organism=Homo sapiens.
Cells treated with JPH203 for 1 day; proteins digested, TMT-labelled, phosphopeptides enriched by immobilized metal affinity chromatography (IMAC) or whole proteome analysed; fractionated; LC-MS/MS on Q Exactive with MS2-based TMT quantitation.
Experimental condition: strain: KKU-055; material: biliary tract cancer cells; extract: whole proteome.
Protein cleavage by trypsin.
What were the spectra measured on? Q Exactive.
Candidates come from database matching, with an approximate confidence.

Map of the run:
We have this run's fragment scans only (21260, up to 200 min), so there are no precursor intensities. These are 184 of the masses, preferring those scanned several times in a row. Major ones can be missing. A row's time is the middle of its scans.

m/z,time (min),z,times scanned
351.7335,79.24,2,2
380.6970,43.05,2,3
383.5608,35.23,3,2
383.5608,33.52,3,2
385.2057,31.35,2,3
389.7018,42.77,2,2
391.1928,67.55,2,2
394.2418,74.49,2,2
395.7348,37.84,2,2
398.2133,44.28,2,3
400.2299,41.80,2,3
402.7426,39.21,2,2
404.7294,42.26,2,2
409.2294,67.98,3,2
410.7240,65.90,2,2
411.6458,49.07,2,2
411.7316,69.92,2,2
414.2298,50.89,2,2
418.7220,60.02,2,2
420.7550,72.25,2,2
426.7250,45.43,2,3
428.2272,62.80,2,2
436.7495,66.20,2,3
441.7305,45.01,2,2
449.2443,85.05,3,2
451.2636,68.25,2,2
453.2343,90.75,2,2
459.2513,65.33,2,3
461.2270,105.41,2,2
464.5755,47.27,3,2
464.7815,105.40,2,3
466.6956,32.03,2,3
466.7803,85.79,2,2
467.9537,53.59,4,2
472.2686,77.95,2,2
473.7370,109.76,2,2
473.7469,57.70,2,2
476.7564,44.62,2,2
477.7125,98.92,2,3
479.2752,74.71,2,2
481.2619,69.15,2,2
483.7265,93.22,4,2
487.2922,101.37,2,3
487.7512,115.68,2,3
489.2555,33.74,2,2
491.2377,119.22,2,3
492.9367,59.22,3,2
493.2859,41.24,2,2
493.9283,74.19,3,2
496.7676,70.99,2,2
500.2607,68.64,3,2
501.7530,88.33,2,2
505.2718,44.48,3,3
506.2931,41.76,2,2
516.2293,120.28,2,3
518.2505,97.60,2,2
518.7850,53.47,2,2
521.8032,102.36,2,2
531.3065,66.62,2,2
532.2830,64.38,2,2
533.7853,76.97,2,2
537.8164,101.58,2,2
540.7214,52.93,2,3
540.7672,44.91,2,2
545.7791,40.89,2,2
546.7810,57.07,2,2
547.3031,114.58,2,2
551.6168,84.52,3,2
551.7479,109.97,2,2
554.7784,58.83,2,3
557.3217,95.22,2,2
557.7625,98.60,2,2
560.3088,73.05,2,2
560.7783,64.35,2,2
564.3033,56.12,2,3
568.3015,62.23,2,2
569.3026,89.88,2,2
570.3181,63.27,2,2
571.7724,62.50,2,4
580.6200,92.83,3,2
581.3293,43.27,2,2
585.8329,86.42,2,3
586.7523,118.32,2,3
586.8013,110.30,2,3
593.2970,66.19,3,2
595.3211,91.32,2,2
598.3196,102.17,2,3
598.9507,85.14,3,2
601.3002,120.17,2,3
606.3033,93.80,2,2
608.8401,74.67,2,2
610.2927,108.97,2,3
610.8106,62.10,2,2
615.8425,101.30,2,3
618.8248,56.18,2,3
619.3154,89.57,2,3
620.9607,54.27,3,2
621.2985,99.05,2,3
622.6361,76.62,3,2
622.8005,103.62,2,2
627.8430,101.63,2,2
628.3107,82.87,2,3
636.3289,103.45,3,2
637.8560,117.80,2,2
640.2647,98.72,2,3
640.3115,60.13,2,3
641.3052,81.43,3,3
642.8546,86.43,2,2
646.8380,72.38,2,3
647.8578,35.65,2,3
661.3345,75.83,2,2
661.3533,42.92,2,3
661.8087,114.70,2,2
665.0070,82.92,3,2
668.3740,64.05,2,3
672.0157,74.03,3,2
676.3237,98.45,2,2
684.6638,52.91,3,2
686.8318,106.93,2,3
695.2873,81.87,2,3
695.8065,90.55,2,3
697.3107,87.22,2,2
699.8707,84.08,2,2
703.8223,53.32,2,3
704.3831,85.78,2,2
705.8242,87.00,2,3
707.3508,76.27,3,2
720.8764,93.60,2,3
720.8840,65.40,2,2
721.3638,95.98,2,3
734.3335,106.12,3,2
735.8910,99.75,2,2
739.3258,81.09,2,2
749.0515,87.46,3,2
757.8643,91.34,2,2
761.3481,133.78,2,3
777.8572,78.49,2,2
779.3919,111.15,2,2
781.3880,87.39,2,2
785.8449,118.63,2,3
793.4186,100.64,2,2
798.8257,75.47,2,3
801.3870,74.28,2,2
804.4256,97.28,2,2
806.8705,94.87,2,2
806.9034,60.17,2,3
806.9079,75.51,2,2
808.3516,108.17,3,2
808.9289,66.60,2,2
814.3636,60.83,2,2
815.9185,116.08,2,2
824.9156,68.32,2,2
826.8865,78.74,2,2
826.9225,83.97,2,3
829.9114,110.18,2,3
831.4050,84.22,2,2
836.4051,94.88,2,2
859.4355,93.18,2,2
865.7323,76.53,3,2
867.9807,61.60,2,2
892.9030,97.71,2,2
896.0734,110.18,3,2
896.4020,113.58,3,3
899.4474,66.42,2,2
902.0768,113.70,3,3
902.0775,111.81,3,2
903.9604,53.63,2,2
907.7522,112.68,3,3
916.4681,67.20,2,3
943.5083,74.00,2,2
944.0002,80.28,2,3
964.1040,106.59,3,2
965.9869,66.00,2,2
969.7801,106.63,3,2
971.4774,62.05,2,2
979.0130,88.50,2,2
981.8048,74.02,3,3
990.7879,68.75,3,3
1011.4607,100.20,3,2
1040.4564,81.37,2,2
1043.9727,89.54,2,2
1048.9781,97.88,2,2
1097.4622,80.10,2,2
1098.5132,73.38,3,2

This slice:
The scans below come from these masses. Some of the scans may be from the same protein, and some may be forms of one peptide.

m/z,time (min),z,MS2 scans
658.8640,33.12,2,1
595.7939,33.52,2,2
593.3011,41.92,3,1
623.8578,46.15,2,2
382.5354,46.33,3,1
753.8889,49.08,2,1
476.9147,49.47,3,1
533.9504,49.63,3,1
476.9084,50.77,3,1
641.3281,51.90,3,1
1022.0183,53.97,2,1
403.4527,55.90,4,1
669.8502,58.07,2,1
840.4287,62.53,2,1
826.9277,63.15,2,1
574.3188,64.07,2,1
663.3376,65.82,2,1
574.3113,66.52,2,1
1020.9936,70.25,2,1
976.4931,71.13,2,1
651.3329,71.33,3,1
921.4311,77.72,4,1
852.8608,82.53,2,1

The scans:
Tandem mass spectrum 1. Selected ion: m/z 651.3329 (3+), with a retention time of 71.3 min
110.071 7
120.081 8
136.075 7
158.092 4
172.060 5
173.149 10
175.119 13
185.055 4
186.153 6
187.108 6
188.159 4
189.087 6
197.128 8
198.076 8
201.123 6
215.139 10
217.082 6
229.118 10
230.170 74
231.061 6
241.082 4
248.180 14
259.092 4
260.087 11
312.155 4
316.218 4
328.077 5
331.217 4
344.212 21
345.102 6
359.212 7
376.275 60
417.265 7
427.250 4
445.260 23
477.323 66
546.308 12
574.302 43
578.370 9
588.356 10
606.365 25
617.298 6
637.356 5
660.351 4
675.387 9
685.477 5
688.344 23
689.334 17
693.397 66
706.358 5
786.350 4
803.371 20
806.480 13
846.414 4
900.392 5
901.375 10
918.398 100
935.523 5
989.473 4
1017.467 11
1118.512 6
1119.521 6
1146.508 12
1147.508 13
Ranked matches:
* (tmt)-NTENN(deam)DVEISETK(tmt): 0.75
* (tmt)-NTEN(deam)NDVEISETK(tmt): 0.20
The fragments leave the site open.
Protein: Telomere-associated protein RIF1 (RIF1, Q5UIP0)
Matched peaks (first sequence):
ion	m/z
int. SE-CO	189.09
int. IS	201.12
int. SE	217.08
int. VE	229.12
intact tag	230.17
int. N(deam)D	231.06
a1	316.22
b1	344.21
int. NN(deam)D	345.10
y1	376.28
a2	417.27
b2-H2O	427.25
b2	445.26
y2	477.32
a3	546.31
b3	574.30
y3-H2O	588.36
y3	606.37
a4	660.35
y4-H2O	675.39
b4	688.34
y4	693.40
b5-NH3	786.35
b5	803.37
y5	806.48
b6-H2O	900.39
b6-NH3	901.38
b6	918.40
y6	935.52
a7	989.47
b7	1017.47
a8	1118.51
a8 13C	1119.52
b8	1146.51
b8 13C	1147.51

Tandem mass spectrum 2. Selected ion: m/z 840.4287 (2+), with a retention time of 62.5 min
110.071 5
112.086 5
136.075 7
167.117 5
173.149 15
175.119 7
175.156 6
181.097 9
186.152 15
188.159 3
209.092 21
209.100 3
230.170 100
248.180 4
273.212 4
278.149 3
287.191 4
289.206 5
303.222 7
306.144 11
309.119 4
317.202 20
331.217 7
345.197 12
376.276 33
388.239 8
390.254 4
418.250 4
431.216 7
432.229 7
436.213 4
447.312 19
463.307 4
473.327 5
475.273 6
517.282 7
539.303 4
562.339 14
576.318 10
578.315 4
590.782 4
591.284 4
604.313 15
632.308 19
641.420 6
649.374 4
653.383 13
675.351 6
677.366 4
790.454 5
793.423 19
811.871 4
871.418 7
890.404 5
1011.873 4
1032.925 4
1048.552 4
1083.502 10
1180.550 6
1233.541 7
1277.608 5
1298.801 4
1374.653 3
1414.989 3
Ranked matches:
* (tmt)-TGEDGSNLDDAK(tmt): 0.99
Protein: Fanconi anemia group E protein (FANCE, Q9HB96)
Matched peaks:
ion	m/z
intact tag	230.17
a1	303.22
b1	331.22
y1	376.28
b2	388.24
y2	447.31
b3	517.28
y3	562.34
a4	604.31
b4	632.31
y4	677.37
y5	790.45
b7	890.40
y8	1048.55
b10	1233.54

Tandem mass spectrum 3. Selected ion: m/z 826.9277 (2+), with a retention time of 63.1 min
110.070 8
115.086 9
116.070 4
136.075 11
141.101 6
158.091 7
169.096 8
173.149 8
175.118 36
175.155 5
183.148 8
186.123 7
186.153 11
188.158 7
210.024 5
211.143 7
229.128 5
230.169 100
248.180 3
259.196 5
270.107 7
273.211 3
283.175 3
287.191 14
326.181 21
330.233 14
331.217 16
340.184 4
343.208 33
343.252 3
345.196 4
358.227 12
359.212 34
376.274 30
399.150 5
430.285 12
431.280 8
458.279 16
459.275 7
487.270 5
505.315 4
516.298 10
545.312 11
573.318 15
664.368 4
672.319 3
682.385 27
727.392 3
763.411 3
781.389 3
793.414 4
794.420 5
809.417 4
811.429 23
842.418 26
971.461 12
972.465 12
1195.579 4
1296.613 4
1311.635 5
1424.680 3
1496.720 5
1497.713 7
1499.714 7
Ranked matches:
* (tmt)-GATGGPGDEPLEPAR: 0.99
Protein: LIM domain-containing protein ajuba (AJUBA, Q96IF1)
Matched peaks:
ion	m/z
y1-NH3	158.09
y1	175.12
y2-NH3	229.13
intact tag	230.17
a1	259.20
int. PGD	270.11
b1	287.19
y3-NH3	326.18
a2	330.23
int. EPL	340.18
y3	343.21
b2	358.23
int. PGDE	399.15
a3	431.28
b3	459.28
b4	516.30
b5	573.32
y6	682.39
b7	727.39
y7-H2O	793.41
y7	811.43
b8	842.42
b9	971.46
b9 13C	972.47

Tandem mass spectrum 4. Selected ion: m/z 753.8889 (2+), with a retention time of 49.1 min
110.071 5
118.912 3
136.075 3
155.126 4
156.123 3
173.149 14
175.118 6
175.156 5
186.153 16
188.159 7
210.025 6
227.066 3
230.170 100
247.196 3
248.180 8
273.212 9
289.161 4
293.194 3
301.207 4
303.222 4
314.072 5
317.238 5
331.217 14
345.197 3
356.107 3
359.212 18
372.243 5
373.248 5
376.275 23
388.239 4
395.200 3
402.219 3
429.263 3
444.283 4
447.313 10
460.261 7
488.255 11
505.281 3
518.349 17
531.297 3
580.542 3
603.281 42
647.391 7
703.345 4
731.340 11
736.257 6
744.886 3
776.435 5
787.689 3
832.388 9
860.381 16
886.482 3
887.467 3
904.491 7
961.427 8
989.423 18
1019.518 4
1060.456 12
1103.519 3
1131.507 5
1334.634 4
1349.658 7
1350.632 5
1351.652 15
Ranked matches:
* (tmt)-EEDQEEAAK(tmt): 0.99
Protein: Ribosome biogenesis regulatory protein homolog (RRS1, Q15050)
Matched peaks:
ion	m/z
intact tag	230.17
a1	331.22
b1	359.21
y1	376.28
y2	447.31
a2	460.26
b2	488.26
y3	518.35
b3	603.28
y4	647.39
a4	703.35
b4	731.34
precursor-H2O++	744.89
y5	776.44
a5	832.39
b5	860.38
y6-H2O	886.48
y6-NH3	887.47
y6	904.49
a6	961.43
b6	989.42
y7	1019.52
b7	1060.46
b8	1131.51

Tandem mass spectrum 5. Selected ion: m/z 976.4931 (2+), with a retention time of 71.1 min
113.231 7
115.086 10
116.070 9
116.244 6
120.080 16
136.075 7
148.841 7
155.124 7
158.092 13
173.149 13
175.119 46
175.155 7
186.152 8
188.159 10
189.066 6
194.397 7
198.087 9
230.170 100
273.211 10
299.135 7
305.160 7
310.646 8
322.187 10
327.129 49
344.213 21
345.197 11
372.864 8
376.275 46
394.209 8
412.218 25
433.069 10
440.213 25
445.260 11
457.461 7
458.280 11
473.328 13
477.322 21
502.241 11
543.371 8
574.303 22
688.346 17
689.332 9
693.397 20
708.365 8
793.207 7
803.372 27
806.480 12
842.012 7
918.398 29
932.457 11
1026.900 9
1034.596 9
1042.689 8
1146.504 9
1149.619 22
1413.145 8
Ranked matches:
* (tmt)-NTENN(deam)DVEISETK(tmt): 0.95
Protein: Telomere-associated protein RIF1 (RIF1, Q5UIP0)
Matched peaks:
ion	m/z
intact tag	230.17
b1	344.21
y1	376.28
b2	445.26
y2	477.32
b3	574.30
b4	688.35
y4	693.40
b5	803.37
y5	806.48
b6	918.40
y7	1034.60
b8	1146.50
y8	1149.62

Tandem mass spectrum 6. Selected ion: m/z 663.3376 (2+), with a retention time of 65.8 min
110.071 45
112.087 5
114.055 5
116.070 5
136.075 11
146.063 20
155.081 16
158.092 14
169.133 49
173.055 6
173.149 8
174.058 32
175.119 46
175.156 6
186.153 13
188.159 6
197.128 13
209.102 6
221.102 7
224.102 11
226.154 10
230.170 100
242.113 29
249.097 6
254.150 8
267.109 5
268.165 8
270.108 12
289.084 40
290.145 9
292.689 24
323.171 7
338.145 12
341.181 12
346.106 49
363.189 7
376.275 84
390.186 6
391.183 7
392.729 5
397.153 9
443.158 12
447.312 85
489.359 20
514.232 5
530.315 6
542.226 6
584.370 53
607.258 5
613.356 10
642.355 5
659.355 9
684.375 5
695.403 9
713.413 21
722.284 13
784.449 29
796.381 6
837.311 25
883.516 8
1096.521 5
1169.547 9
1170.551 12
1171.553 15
Ranked matches:
* (ac)-MDGPVAEHAK(tmt): 0.99
Protein: Serine dehydratase-like (SDSL, Q96GA7)
Matched peaks:
ion	m/z
H immonium	110.07
a1	146.06
int. GP	155.08
int. PV-CO	169.13
int. DG	173.06
b1	174.06
int. PV	197.13
int. HA	209.10
intact tag	230.17
int. EH-H2O	249.10
int. GPV	254.15
int. EH	267.11
int. PVA	268.17
int. DGP	270.11
b2	289.08
int. AEH	338.15
b3	346.11
y1	376.28
y5++	392.73
b4	443.16
y2	447.31
a5	514.23
b5	542.23
y3	584.37
y4-H2O	695.40
y4	713.41
y5	784.45
y6	883.52

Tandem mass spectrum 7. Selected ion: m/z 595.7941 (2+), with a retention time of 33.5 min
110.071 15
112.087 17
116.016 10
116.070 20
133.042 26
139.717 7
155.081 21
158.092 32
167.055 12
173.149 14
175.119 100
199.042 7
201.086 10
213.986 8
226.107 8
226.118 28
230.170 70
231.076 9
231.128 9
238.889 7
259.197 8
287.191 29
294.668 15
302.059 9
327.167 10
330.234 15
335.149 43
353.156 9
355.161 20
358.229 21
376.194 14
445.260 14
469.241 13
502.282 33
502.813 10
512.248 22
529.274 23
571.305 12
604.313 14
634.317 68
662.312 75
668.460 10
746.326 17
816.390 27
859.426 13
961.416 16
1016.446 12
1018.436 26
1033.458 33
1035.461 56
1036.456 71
Ranked matches:
* (tmt)-GASGC(cam)PGAER: 0.99
Protein: Zinc finger protein 100 (ZNF100, Q8IYN0)
Matched peaks:
ion	m/z
R-NH3 immonium	112.09
C(cam) immonium	133.04
y1-NH3	158.09
y1	175.12
int. PGA	226.12
intact tag	230.17
a1	259.20
b1	287.19
a2	330.23
int. PGAE	355.16
b2	358.23
b3	445.26
b4	502.28
y5-NH3	512.25
y5	529.27
a5	634.32
b5	662.31
y7	746.33
b7	816.39

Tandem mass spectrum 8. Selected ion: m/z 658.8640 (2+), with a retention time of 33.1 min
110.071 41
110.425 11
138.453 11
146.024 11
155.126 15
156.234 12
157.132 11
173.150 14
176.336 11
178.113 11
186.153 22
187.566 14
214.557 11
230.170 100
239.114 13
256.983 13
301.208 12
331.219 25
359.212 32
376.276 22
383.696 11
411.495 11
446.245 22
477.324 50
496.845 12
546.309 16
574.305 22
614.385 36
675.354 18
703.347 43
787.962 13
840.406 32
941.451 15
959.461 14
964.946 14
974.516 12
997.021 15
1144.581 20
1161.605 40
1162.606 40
Ranked matches:
* (tmt)-ESQEHTK(tmt): 0.99
Protein: Phosphorylated adapter RNA export protein (PHAX, Q9H814)
Matched peaks:
ion	m/z
H immonium	110.07
intact tag	230.17
int. HT	239.11
a1	331.22
b1	359.21
y1	376.28
b2	446.25
y2	477.32
a3	546.31
b3	574.31
y3	614.39
a4	675.35
b4	703.35
b5	840.41
b6	941.45

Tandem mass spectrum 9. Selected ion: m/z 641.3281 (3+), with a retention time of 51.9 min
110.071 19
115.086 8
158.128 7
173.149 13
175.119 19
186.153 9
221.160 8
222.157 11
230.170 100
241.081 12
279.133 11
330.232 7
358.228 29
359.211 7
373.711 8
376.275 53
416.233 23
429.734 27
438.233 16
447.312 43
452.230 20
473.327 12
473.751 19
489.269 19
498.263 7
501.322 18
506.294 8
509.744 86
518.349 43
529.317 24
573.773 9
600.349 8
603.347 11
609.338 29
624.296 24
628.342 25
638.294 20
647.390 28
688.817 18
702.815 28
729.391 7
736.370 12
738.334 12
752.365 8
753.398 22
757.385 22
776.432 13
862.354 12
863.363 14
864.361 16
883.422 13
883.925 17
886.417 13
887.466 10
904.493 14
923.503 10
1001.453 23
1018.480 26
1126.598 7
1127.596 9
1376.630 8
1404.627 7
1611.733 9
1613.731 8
Relative to scan 4, the neutral mass is about 415.20 Da heavier. Recurring here: scan 4's y1, y2, y3, y4, y5 and y6. Moved by the same mass: that scan's b3 to 1018.48 (b6 here), b6 to 1404.63 (b9 here).
Ranked matches:
* (tmt)-QMREEDQEEAAK(tmt): 0.99
Protein: Ribosome biogenesis regulatory protein homolog (RRS1, Q15050)
Matched peaks:
ion	m/z
intact tag	230.17
a1	330.23
b1	358.23
y1	376.28
y2	447.31
b5++	452.23
b2	489.27
y3-NH3	501.32
b6++	509.74
y3	518.35
b7++	573.77
b3-NH3	628.34
b8++	638.29
y4	647.39
b9++	702.82
b10++	738.33
b4-NH3	757.39
y5	776.43
y6-NH3	887.47
y6	904.49
b6-NH3	1001.45
b6	1018.48
a9	1376.63
b9	1404.63

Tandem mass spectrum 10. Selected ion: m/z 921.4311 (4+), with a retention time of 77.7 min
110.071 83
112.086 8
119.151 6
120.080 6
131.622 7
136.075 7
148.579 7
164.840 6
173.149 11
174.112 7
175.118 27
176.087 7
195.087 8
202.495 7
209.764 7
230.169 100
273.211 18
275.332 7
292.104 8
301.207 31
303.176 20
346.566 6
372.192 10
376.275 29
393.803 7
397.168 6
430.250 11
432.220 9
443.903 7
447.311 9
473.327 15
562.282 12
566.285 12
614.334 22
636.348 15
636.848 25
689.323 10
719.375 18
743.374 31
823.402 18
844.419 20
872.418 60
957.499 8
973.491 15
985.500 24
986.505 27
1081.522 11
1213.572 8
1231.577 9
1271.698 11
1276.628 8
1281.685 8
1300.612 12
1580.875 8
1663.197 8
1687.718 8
Ranked matches:
* (tmt)-APSEEELHGDQTDFGQGSQS(ph)PQK(tmt)QEEQR at M+2: 0.60
* (tmt)-APSEEELHGDQT(ph)DFGQGSQSPQK(tmt)QEEQR at M+2: 0.15
* (tmt)-APSEEELHGDQTDFGQGS(ph)QSPQK(tmt)QEEQR at M+2: 0.15
The fragments leave the site open.
Protein: Protein phosphatase Slingshot homolog 3 (SSH3, Q8TE77)
Matched peaks (first sequence):
ion	m/z
H immonium	110.07
R-NH3 immonium	112.09
F immonium	120.08
y1	175.12
int. HG	195.09
intact tag	230.17
a1	273.21
b1	301.21
y2	303.18
y3	432.22
b4	614.33
y8++	636.35
y8++ 13C	636.85
y5	689.32
b5	743.37
a6	844.42
b6	872.42
b7	985.50
b7 13C	986.51
y8	1271.70

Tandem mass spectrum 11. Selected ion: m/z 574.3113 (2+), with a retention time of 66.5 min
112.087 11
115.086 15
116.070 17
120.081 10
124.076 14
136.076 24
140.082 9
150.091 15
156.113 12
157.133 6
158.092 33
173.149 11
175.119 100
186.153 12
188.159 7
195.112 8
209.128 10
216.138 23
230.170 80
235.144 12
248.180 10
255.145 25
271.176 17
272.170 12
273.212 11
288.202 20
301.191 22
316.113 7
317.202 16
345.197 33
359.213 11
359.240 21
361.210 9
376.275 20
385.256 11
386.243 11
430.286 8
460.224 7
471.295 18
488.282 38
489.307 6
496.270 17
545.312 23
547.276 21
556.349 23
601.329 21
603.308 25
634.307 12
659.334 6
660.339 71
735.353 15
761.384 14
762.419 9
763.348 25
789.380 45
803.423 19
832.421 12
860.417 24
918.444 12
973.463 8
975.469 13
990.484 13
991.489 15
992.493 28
Ranked matches:
* (tmt)-SIDDEALR: 0.99
Protein: Myotubularin-related protein 9 (MTMR9, Q96QG7)
Matched peaks:
ion	m/z
R-NH3 immonium	112.09
y1-NH3	158.09
y1	175.12
intact tag	230.17
y2-NH3	271.18
y2	288.20
int. DEA	316.11
b1	317.20
y3	359.24
b2	430.29
y4	488.28
b3	545.31
y5	603.31
b4	660.34
a5	761.38
b5	789.38
a6	832.42
b6	860.42

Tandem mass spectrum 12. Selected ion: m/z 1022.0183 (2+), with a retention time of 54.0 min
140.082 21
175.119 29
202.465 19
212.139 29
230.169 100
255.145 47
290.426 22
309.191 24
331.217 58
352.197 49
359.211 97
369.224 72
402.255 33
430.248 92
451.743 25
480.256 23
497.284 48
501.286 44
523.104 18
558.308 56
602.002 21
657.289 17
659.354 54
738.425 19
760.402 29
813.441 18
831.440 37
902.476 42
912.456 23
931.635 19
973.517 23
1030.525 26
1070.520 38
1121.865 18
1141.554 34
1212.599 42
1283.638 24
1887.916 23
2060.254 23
Ranked matches:
* (tmt)-EAAGTTAAAGTGGATEQPPR: 0.99
Protein: U4/U6.U5 tri-snRNP-associated protein 1 (SART1, O43290)
Matched peaks:
ion	m/z
y1	175.12
intact tag	230.17
y2-NH3	255.15
a1	331.22
y3-NH3	352.20
b1	359.21
y3	369.22
a2	402.26
b2	430.25
y4-NH3	480.26
y4	497.28
b3	501.29
b4	558.31
b5	659.35
b6	760.40
b7	831.44
b8	902.48
y9	912.46
b9	973.52
b10	1030.53
y11	1070.52
y12	1141.55
y13	1212.60
y14	1283.64

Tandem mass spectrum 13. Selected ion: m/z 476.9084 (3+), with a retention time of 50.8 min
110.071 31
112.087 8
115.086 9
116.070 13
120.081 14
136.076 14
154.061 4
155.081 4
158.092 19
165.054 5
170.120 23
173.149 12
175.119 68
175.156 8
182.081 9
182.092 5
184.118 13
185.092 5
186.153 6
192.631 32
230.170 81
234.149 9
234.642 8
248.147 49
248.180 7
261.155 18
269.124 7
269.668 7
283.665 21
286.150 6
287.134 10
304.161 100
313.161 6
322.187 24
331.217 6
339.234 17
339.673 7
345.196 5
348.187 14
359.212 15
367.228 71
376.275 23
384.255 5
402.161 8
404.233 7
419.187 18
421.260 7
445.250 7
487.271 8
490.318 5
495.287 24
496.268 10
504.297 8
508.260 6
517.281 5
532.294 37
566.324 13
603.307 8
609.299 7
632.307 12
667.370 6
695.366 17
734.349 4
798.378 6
Ranked matches:
* (tmt)-HQAEMALN(deam)ER: 0.99
Protein: SH2/SH3 adapter protein NCK1 (NCK1, P16333)
Matched peaks:
ion	m/z
H immonium	110.07
R-NH3 immonium	112.09
y1-NH3	158.09
y1	175.12
b1++	184.12
intact tag	230.17
b2++	248.15
b3++	283.67
y2-H2O	286.15
y2-NH3	287.13
y2	304.16
a1	339.23
b4-NH3++	339.67
b4++	348.19
b1	367.23
y3-NH3	402.16
y3	419.19
b2	495.29
b3	566.32
y5	603.31
a4	667.37
b4	695.37
y6	734.35

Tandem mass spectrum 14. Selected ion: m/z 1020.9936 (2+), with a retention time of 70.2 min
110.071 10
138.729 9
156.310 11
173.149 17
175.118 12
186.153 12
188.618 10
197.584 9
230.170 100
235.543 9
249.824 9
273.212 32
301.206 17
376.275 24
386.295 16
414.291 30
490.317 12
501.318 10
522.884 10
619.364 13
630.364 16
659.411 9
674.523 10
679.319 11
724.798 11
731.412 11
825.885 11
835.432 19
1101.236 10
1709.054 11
Ranked matches:
* (tmt)-ALSETAC(cam)EDSEENK(tmt): 0.99
Protein: Volume-regulated anion channel subunit LRRC8D (LRRC8D, Q7L1W4)
Matched peaks:
ion	m/z
intact tag	230.17
a1	273.21
b1	301.21
y1	376.28
a2	386.30
b2	414.29
y2	490.32
b3	501.32
y3	619.36
b4	630.36
b5	731.41
y5	835.43

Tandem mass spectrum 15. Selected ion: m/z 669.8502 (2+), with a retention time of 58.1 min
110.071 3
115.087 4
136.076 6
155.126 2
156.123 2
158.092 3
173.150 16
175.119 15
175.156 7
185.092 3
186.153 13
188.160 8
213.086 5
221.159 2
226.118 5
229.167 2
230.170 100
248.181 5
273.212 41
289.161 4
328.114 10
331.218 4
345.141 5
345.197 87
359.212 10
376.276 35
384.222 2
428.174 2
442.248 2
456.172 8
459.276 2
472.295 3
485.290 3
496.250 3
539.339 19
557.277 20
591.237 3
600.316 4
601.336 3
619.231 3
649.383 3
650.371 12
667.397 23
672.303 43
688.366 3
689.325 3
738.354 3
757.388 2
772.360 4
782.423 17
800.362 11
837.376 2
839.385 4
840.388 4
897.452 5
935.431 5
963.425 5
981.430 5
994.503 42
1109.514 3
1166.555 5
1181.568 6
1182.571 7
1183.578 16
Ranked matches:
* (tmt)-DPDDQYK(tmt): 0.99
Protein: U6 snRNA-associated Sm-like protein LSm7 (LSM7, Q9UK45)
Matched peaks:
ion	m/z
Y immonium	136.08
int. PD-CO	185.09
int. PD	213.09
intact tag	230.17
int. PDD	328.11
b1	345.20
y1	376.28
b2	442.25
int. PDDQ	456.17
y2	539.34
b3	557.28
int. PDDQY	619.23
y3-H2O	649.38
y3-NH3	650.37
y3	667.40
b4	672.30
y4	782.42
b5	800.36
y5	897.45
a6	935.43
b6	963.43
y6	994.50

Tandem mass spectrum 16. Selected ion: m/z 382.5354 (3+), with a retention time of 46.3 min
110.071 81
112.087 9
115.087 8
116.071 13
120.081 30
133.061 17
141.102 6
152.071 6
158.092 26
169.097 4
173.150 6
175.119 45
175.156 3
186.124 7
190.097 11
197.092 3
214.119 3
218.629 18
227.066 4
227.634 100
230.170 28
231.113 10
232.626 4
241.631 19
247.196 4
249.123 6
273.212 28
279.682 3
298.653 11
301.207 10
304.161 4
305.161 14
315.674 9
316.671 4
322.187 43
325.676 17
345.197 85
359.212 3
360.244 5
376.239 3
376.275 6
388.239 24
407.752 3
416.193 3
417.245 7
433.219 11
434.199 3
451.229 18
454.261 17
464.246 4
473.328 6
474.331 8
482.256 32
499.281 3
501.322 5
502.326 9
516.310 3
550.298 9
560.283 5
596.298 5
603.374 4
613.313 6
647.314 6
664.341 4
Ranked matches:
* (tmt)-DHNVEFR: 0.99
Protein: Large ribosomal subunit protein uL22m (MRPL22, Q9NWU5)
Matched peaks:
ion	m/z
H immonium	110.07
R-NH3 immonium	112.09
F immonium	120.08
y1-NH3	158.09
y1	175.12
int. NV-CO	186.12
int. NV	214.12
intact tag	230.17
b2-H2O++	232.63
b2++	241.63
b3++	298.65
y2-NH3	305.16
y2	322.19
b1	345.20
y3-H2O	433.22
y3-NH3	434.20
y3	451.23
a2	454.26
b2-H2O	464.25
b2	482.26
y4	550.30
b3	596.30
y5-NH3	647.31
y5	664.34

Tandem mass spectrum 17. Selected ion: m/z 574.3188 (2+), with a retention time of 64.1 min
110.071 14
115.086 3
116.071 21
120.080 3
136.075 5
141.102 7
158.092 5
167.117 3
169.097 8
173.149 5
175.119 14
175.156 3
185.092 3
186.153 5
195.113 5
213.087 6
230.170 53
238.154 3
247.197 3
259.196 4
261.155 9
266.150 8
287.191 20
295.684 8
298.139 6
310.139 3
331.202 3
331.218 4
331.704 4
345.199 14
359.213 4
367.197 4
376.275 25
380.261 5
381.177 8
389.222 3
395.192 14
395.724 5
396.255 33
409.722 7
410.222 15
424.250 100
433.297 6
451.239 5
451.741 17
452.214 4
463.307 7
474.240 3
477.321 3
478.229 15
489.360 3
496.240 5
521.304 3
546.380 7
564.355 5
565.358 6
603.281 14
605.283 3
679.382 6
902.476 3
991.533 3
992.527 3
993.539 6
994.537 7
Ranked matches:
* (tmt)-GHPPAETLP: 0.70
* anything else: 0.30
Protein: Mitochondrial ribosome-associated GTPase 1 (MTG1, Q9BT17), if the peptide is right
Matched peaks:
ion	m/z
H immonium	110.07
y1	116.07
intact tag	230.17
a1	259.20
int. PPA	266.15
b1	287.19
int. PAE	298.14
b5++	345.20
int. PPAE	395.19
a2	396.26
b6++	409.72
b2	424.25
b7-H2O++	451.24
int. PPAET	496.24
b3	521.30

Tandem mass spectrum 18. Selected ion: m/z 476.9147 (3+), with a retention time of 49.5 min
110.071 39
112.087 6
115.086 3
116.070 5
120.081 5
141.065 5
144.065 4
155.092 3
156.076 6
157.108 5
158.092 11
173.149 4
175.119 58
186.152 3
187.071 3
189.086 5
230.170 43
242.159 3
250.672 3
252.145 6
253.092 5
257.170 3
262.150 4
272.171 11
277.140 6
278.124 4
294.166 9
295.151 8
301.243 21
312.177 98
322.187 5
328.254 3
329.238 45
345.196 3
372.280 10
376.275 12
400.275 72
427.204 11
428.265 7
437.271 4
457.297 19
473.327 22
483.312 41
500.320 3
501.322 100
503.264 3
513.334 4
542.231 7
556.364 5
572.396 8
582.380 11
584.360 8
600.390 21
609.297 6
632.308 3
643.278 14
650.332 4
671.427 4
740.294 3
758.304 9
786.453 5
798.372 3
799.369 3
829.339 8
Ranked matches:
* (tmt)-VATVADTDDHR: 0.99
Protein: Lethal(3)malignant brain tumor-like protein 3 (L3MBTL3, Q96JM7)
Matched peaks:
ion	m/z
H immonium	110.07
R-NH3 immonium	112.09
y1-H2O	157.11
y1-NH3	158.09
y1	175.12
int. AD	187.07
intact tag	230.17
int. DH	253.09
y2-H2O	294.17
y2-NH3	295.15
a1	301.24
y2	312.18
b1	329.24
a2	372.28
b2	400.28
y3	427.20
a3	473.33
b3-H2O	483.31
b3	501.32
y4	542.23
a4	572.40
b4-H2O	582.38
b4	600.39
y5	643.28
b5	671.43
y6-H2O	740.29
y6	758.30
b6	786.45
y7	829.34

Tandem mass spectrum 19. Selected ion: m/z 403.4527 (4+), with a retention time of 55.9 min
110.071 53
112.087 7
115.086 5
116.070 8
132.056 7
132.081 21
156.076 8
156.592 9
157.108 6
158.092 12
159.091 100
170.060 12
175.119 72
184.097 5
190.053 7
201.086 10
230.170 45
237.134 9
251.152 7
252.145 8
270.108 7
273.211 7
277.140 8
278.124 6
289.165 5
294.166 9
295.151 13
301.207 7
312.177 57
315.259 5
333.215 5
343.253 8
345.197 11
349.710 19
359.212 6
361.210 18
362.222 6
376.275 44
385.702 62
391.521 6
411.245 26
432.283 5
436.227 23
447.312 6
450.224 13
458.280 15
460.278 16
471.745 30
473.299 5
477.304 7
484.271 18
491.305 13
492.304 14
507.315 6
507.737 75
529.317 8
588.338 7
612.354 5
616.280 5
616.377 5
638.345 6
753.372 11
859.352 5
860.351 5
Ranked matches:
* (tmt)-DRPGDEDWVHR: 0.99
Protein: Coiled-coil domain-containing protein 22 (CCDC22, O60826)
Matched peaks:
ion	m/z
H immonium	110.07
R-NH3 immonium	112.09
y2++	156.59
y1-H2O	157.11
y1-NH3	158.09
W immonium	159.09
y1	175.12
intact tag	230.17
int. VH	237.13
b2++	251.15
int. PGD	270.11
y2-H2O	294.17
y2-NH3	295.15
y2	312.18
b1	345.20
b5++	385.70
y3	411.25
b6++	450.22
a2	473.30
b2-NH3	484.27
b7++	507.74
b4-NH3	638.35
b5-NH3	753.37

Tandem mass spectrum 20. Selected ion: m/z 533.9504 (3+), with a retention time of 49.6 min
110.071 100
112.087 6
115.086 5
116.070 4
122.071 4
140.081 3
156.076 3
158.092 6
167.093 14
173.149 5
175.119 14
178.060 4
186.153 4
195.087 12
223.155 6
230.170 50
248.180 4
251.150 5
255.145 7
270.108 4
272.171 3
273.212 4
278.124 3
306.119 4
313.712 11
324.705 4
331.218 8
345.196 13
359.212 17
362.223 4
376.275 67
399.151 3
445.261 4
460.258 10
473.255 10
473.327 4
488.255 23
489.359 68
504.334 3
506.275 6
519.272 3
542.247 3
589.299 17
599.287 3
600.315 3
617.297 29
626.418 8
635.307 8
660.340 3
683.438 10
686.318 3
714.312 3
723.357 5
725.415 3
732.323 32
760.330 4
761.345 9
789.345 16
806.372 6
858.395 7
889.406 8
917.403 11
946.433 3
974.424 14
Ranked matches:
* (tmt)-EEEN(deam)GQGHLK(tmt): 0.99
Protein: Phosphorylated adapter RNA export protein (PHAX, Q9H814)
Matched peaks:
ion	m/z
H immonium	110.07
int. GH-CO	167.09
int. GH	195.09
int. HL-CO	223.16
intact tag	230.17
int. HL	251.15
y3++	313.71
a1	331.22
b1	359.21
y1	376.28
a2	460.26
b2	488.26
y2	489.36
a3	589.30
b3-H2O	599.29
b3	617.30
y3	626.42
y4	683.44
b4-H2O	714.31
b4	732.32
a5	761.35
b5	789.35
a6	889.41
b6	917.40
a7	946.43
b7	974.42

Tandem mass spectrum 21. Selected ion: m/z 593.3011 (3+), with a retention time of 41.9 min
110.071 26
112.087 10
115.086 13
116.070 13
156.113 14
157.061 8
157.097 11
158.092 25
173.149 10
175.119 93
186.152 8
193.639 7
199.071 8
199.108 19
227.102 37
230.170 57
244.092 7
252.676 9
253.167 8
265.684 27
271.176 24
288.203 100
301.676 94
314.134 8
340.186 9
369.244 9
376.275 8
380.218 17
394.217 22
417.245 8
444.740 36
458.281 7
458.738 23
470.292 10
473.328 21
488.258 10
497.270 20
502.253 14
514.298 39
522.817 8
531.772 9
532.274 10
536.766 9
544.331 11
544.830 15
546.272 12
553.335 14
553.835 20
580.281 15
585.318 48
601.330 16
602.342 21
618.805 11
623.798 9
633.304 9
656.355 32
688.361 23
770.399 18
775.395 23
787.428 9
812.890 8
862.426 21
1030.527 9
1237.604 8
Ranked matches:
* (tmt)-RTDANESSSSPEIR: 0.99
Protein: Lethal(3)malignant brain tumor-like protein 3 (L3MBTL3, Q96JM7)
Matched peaks:
ion	m/z
R-NH3 immonium	112.09
y1-NH3	158.09
y1	175.12
b1++	193.64
int. PE-CO	199.11
int. PE	227.10
intact tag	230.17
int. NE	244.09
y2-NH3	271.18
y2	288.20
b3++	301.68
int. SPE	314.13
int. PEI	340.19
b5++	394.22
y3	417.25
b6++	458.74
b2-NH3	470.29
y4-NH3	497.27
b7++	502.25
y4	514.30
b8-H2O++	536.77
b9-H2O++	580.28
b3-NH3	585.32
y5	601.33
b3	602.34
b10-H2O++	623.80
b4-NH3	656.36
y6	688.36
b5-NH3	770.40
y7	775.40
b5	787.43
y8	862.43

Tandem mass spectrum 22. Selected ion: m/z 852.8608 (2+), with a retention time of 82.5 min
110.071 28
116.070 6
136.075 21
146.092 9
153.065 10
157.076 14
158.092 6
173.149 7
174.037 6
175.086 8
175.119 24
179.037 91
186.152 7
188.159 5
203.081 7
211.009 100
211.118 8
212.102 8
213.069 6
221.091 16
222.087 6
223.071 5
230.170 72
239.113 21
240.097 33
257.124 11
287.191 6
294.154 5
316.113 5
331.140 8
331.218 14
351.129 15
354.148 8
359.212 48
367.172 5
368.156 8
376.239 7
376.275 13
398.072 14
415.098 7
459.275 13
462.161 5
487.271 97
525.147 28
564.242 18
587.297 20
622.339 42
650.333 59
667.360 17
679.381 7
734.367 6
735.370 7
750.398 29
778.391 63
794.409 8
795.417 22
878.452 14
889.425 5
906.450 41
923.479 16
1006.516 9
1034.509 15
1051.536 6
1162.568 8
Ranked matches: unassigned

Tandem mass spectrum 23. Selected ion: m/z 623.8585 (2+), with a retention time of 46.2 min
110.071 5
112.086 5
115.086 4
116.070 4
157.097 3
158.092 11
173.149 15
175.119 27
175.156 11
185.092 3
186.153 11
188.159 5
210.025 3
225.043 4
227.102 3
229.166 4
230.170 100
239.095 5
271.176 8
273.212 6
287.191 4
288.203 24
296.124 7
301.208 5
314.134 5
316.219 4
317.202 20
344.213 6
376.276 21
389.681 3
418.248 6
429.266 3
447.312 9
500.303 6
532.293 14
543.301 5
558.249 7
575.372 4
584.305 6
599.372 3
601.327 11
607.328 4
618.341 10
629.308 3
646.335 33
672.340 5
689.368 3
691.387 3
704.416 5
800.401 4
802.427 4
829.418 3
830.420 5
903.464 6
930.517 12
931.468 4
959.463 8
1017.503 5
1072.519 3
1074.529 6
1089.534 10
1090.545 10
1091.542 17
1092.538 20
Ranked matches:
* (tmt)-SPEEQAK(tmt): 0.90
Protein: Tetratricopeptide repeat protein 4 (TTC4, O95801)
Matched peaks:
ion	m/z
intact tag	230.17
b1	317.20
y1	376.28
y2	447.31
b3	543.30
y3	575.37
b4	672.34
y4	704.42
b5	800.40
y6	930.52

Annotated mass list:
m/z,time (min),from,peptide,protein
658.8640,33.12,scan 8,(tmt)-ESQEHTK(tmt),PHAX
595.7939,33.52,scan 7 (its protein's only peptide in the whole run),(tmt)-GASGC(cam)PGAER,ZNF100 (rests on one peptide)
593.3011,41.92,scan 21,(tmt)-RTDANESSSSPEIR,L3MBTL3
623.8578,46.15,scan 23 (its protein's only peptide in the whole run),(tmt)-SPEEQAK(tmt),TTC4 (rests on one peptide)
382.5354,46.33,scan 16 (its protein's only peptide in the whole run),(tmt)-DHNVEFR,MRPL22 (rests on one peptide)
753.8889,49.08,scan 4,(tmt)-EEDQEEAAK(tmt),RRS1
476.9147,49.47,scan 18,(tmt)-VATVADTDDHR,L3MBTL3
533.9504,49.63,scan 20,(tmt)-EEEN(deam)GQGHLK(tmt),PHAX
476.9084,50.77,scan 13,(tmt)-HQAEMALN(deam)ER,NCK1
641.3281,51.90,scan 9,(tmt)-QMREEDQEEAAK(tmt),RRS1
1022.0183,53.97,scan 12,(tmt)-EAAGTTAAAGTGGATEQPPR,SART1
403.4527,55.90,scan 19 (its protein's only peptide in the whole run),(tmt)-DRPGDEDWVHR,CCDC22 (rests on one peptide)
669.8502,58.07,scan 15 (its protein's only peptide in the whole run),(tmt)-DPDDQYK(tmt),LSM7 (rests on one peptide)
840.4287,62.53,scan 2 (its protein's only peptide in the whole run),(tmt)-TGEDGSNLDDAK(tmt),FANCE (rests on one peptide)
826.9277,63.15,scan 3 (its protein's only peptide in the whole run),(tmt)-GATGGPGDEPLEPAR,AJUBA (rests on one peptide)
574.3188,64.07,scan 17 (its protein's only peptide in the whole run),(tmt)-GHPPAETLP (uncertain),"MTG1, if the peptide is right (rests on one peptide)"
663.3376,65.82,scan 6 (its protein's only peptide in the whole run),(ac)-MDGPVAEHAK(tmt),SDSL (rests on one peptide)
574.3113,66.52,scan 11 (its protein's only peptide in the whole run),(tmt)-SIDDEALR,MTMR9 (rests on one peptide)
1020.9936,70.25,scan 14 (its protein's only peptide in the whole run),(tmt)-ALSETAC(cam)EDSEENK(tmt),LRRC8D (rests on one peptide)
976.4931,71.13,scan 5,(tmt)-NTENN(deam)DVEISETK(tmt),RIF1
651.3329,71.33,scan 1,(tmt)-NTENN(deam)DVEISETK(tmt) (site uncertain),RIF1
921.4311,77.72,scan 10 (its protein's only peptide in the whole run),(tmt)-APSEEELHGDQTDFGQGSQS(ph)PQK(tmt)QEEQR at M+2 (site uncertain),SSH3 (rests on one peptide)
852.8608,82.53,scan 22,not assigned,-

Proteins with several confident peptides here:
- Scans 4 and 9: 2 peptides of Ribosome biogenesis regulatory protein homolog (RRS1, Q15050). These scans cover residues 291-302 of its 365 residues.
- Scans 8 and 20: 2 peptides of Phosphorylated adapter RNA export protein (PHAX, Q9H814). These scans cover residues 163-169 and 189-198 of its 394 residues.
- Scans 18 and 21: 2 peptides of Lethal(3)malignant brain tumor-like protein 3 (L3MBTL3, Q96JM7). These scans cover residues 494-504 and 616-629 of its 780 residues.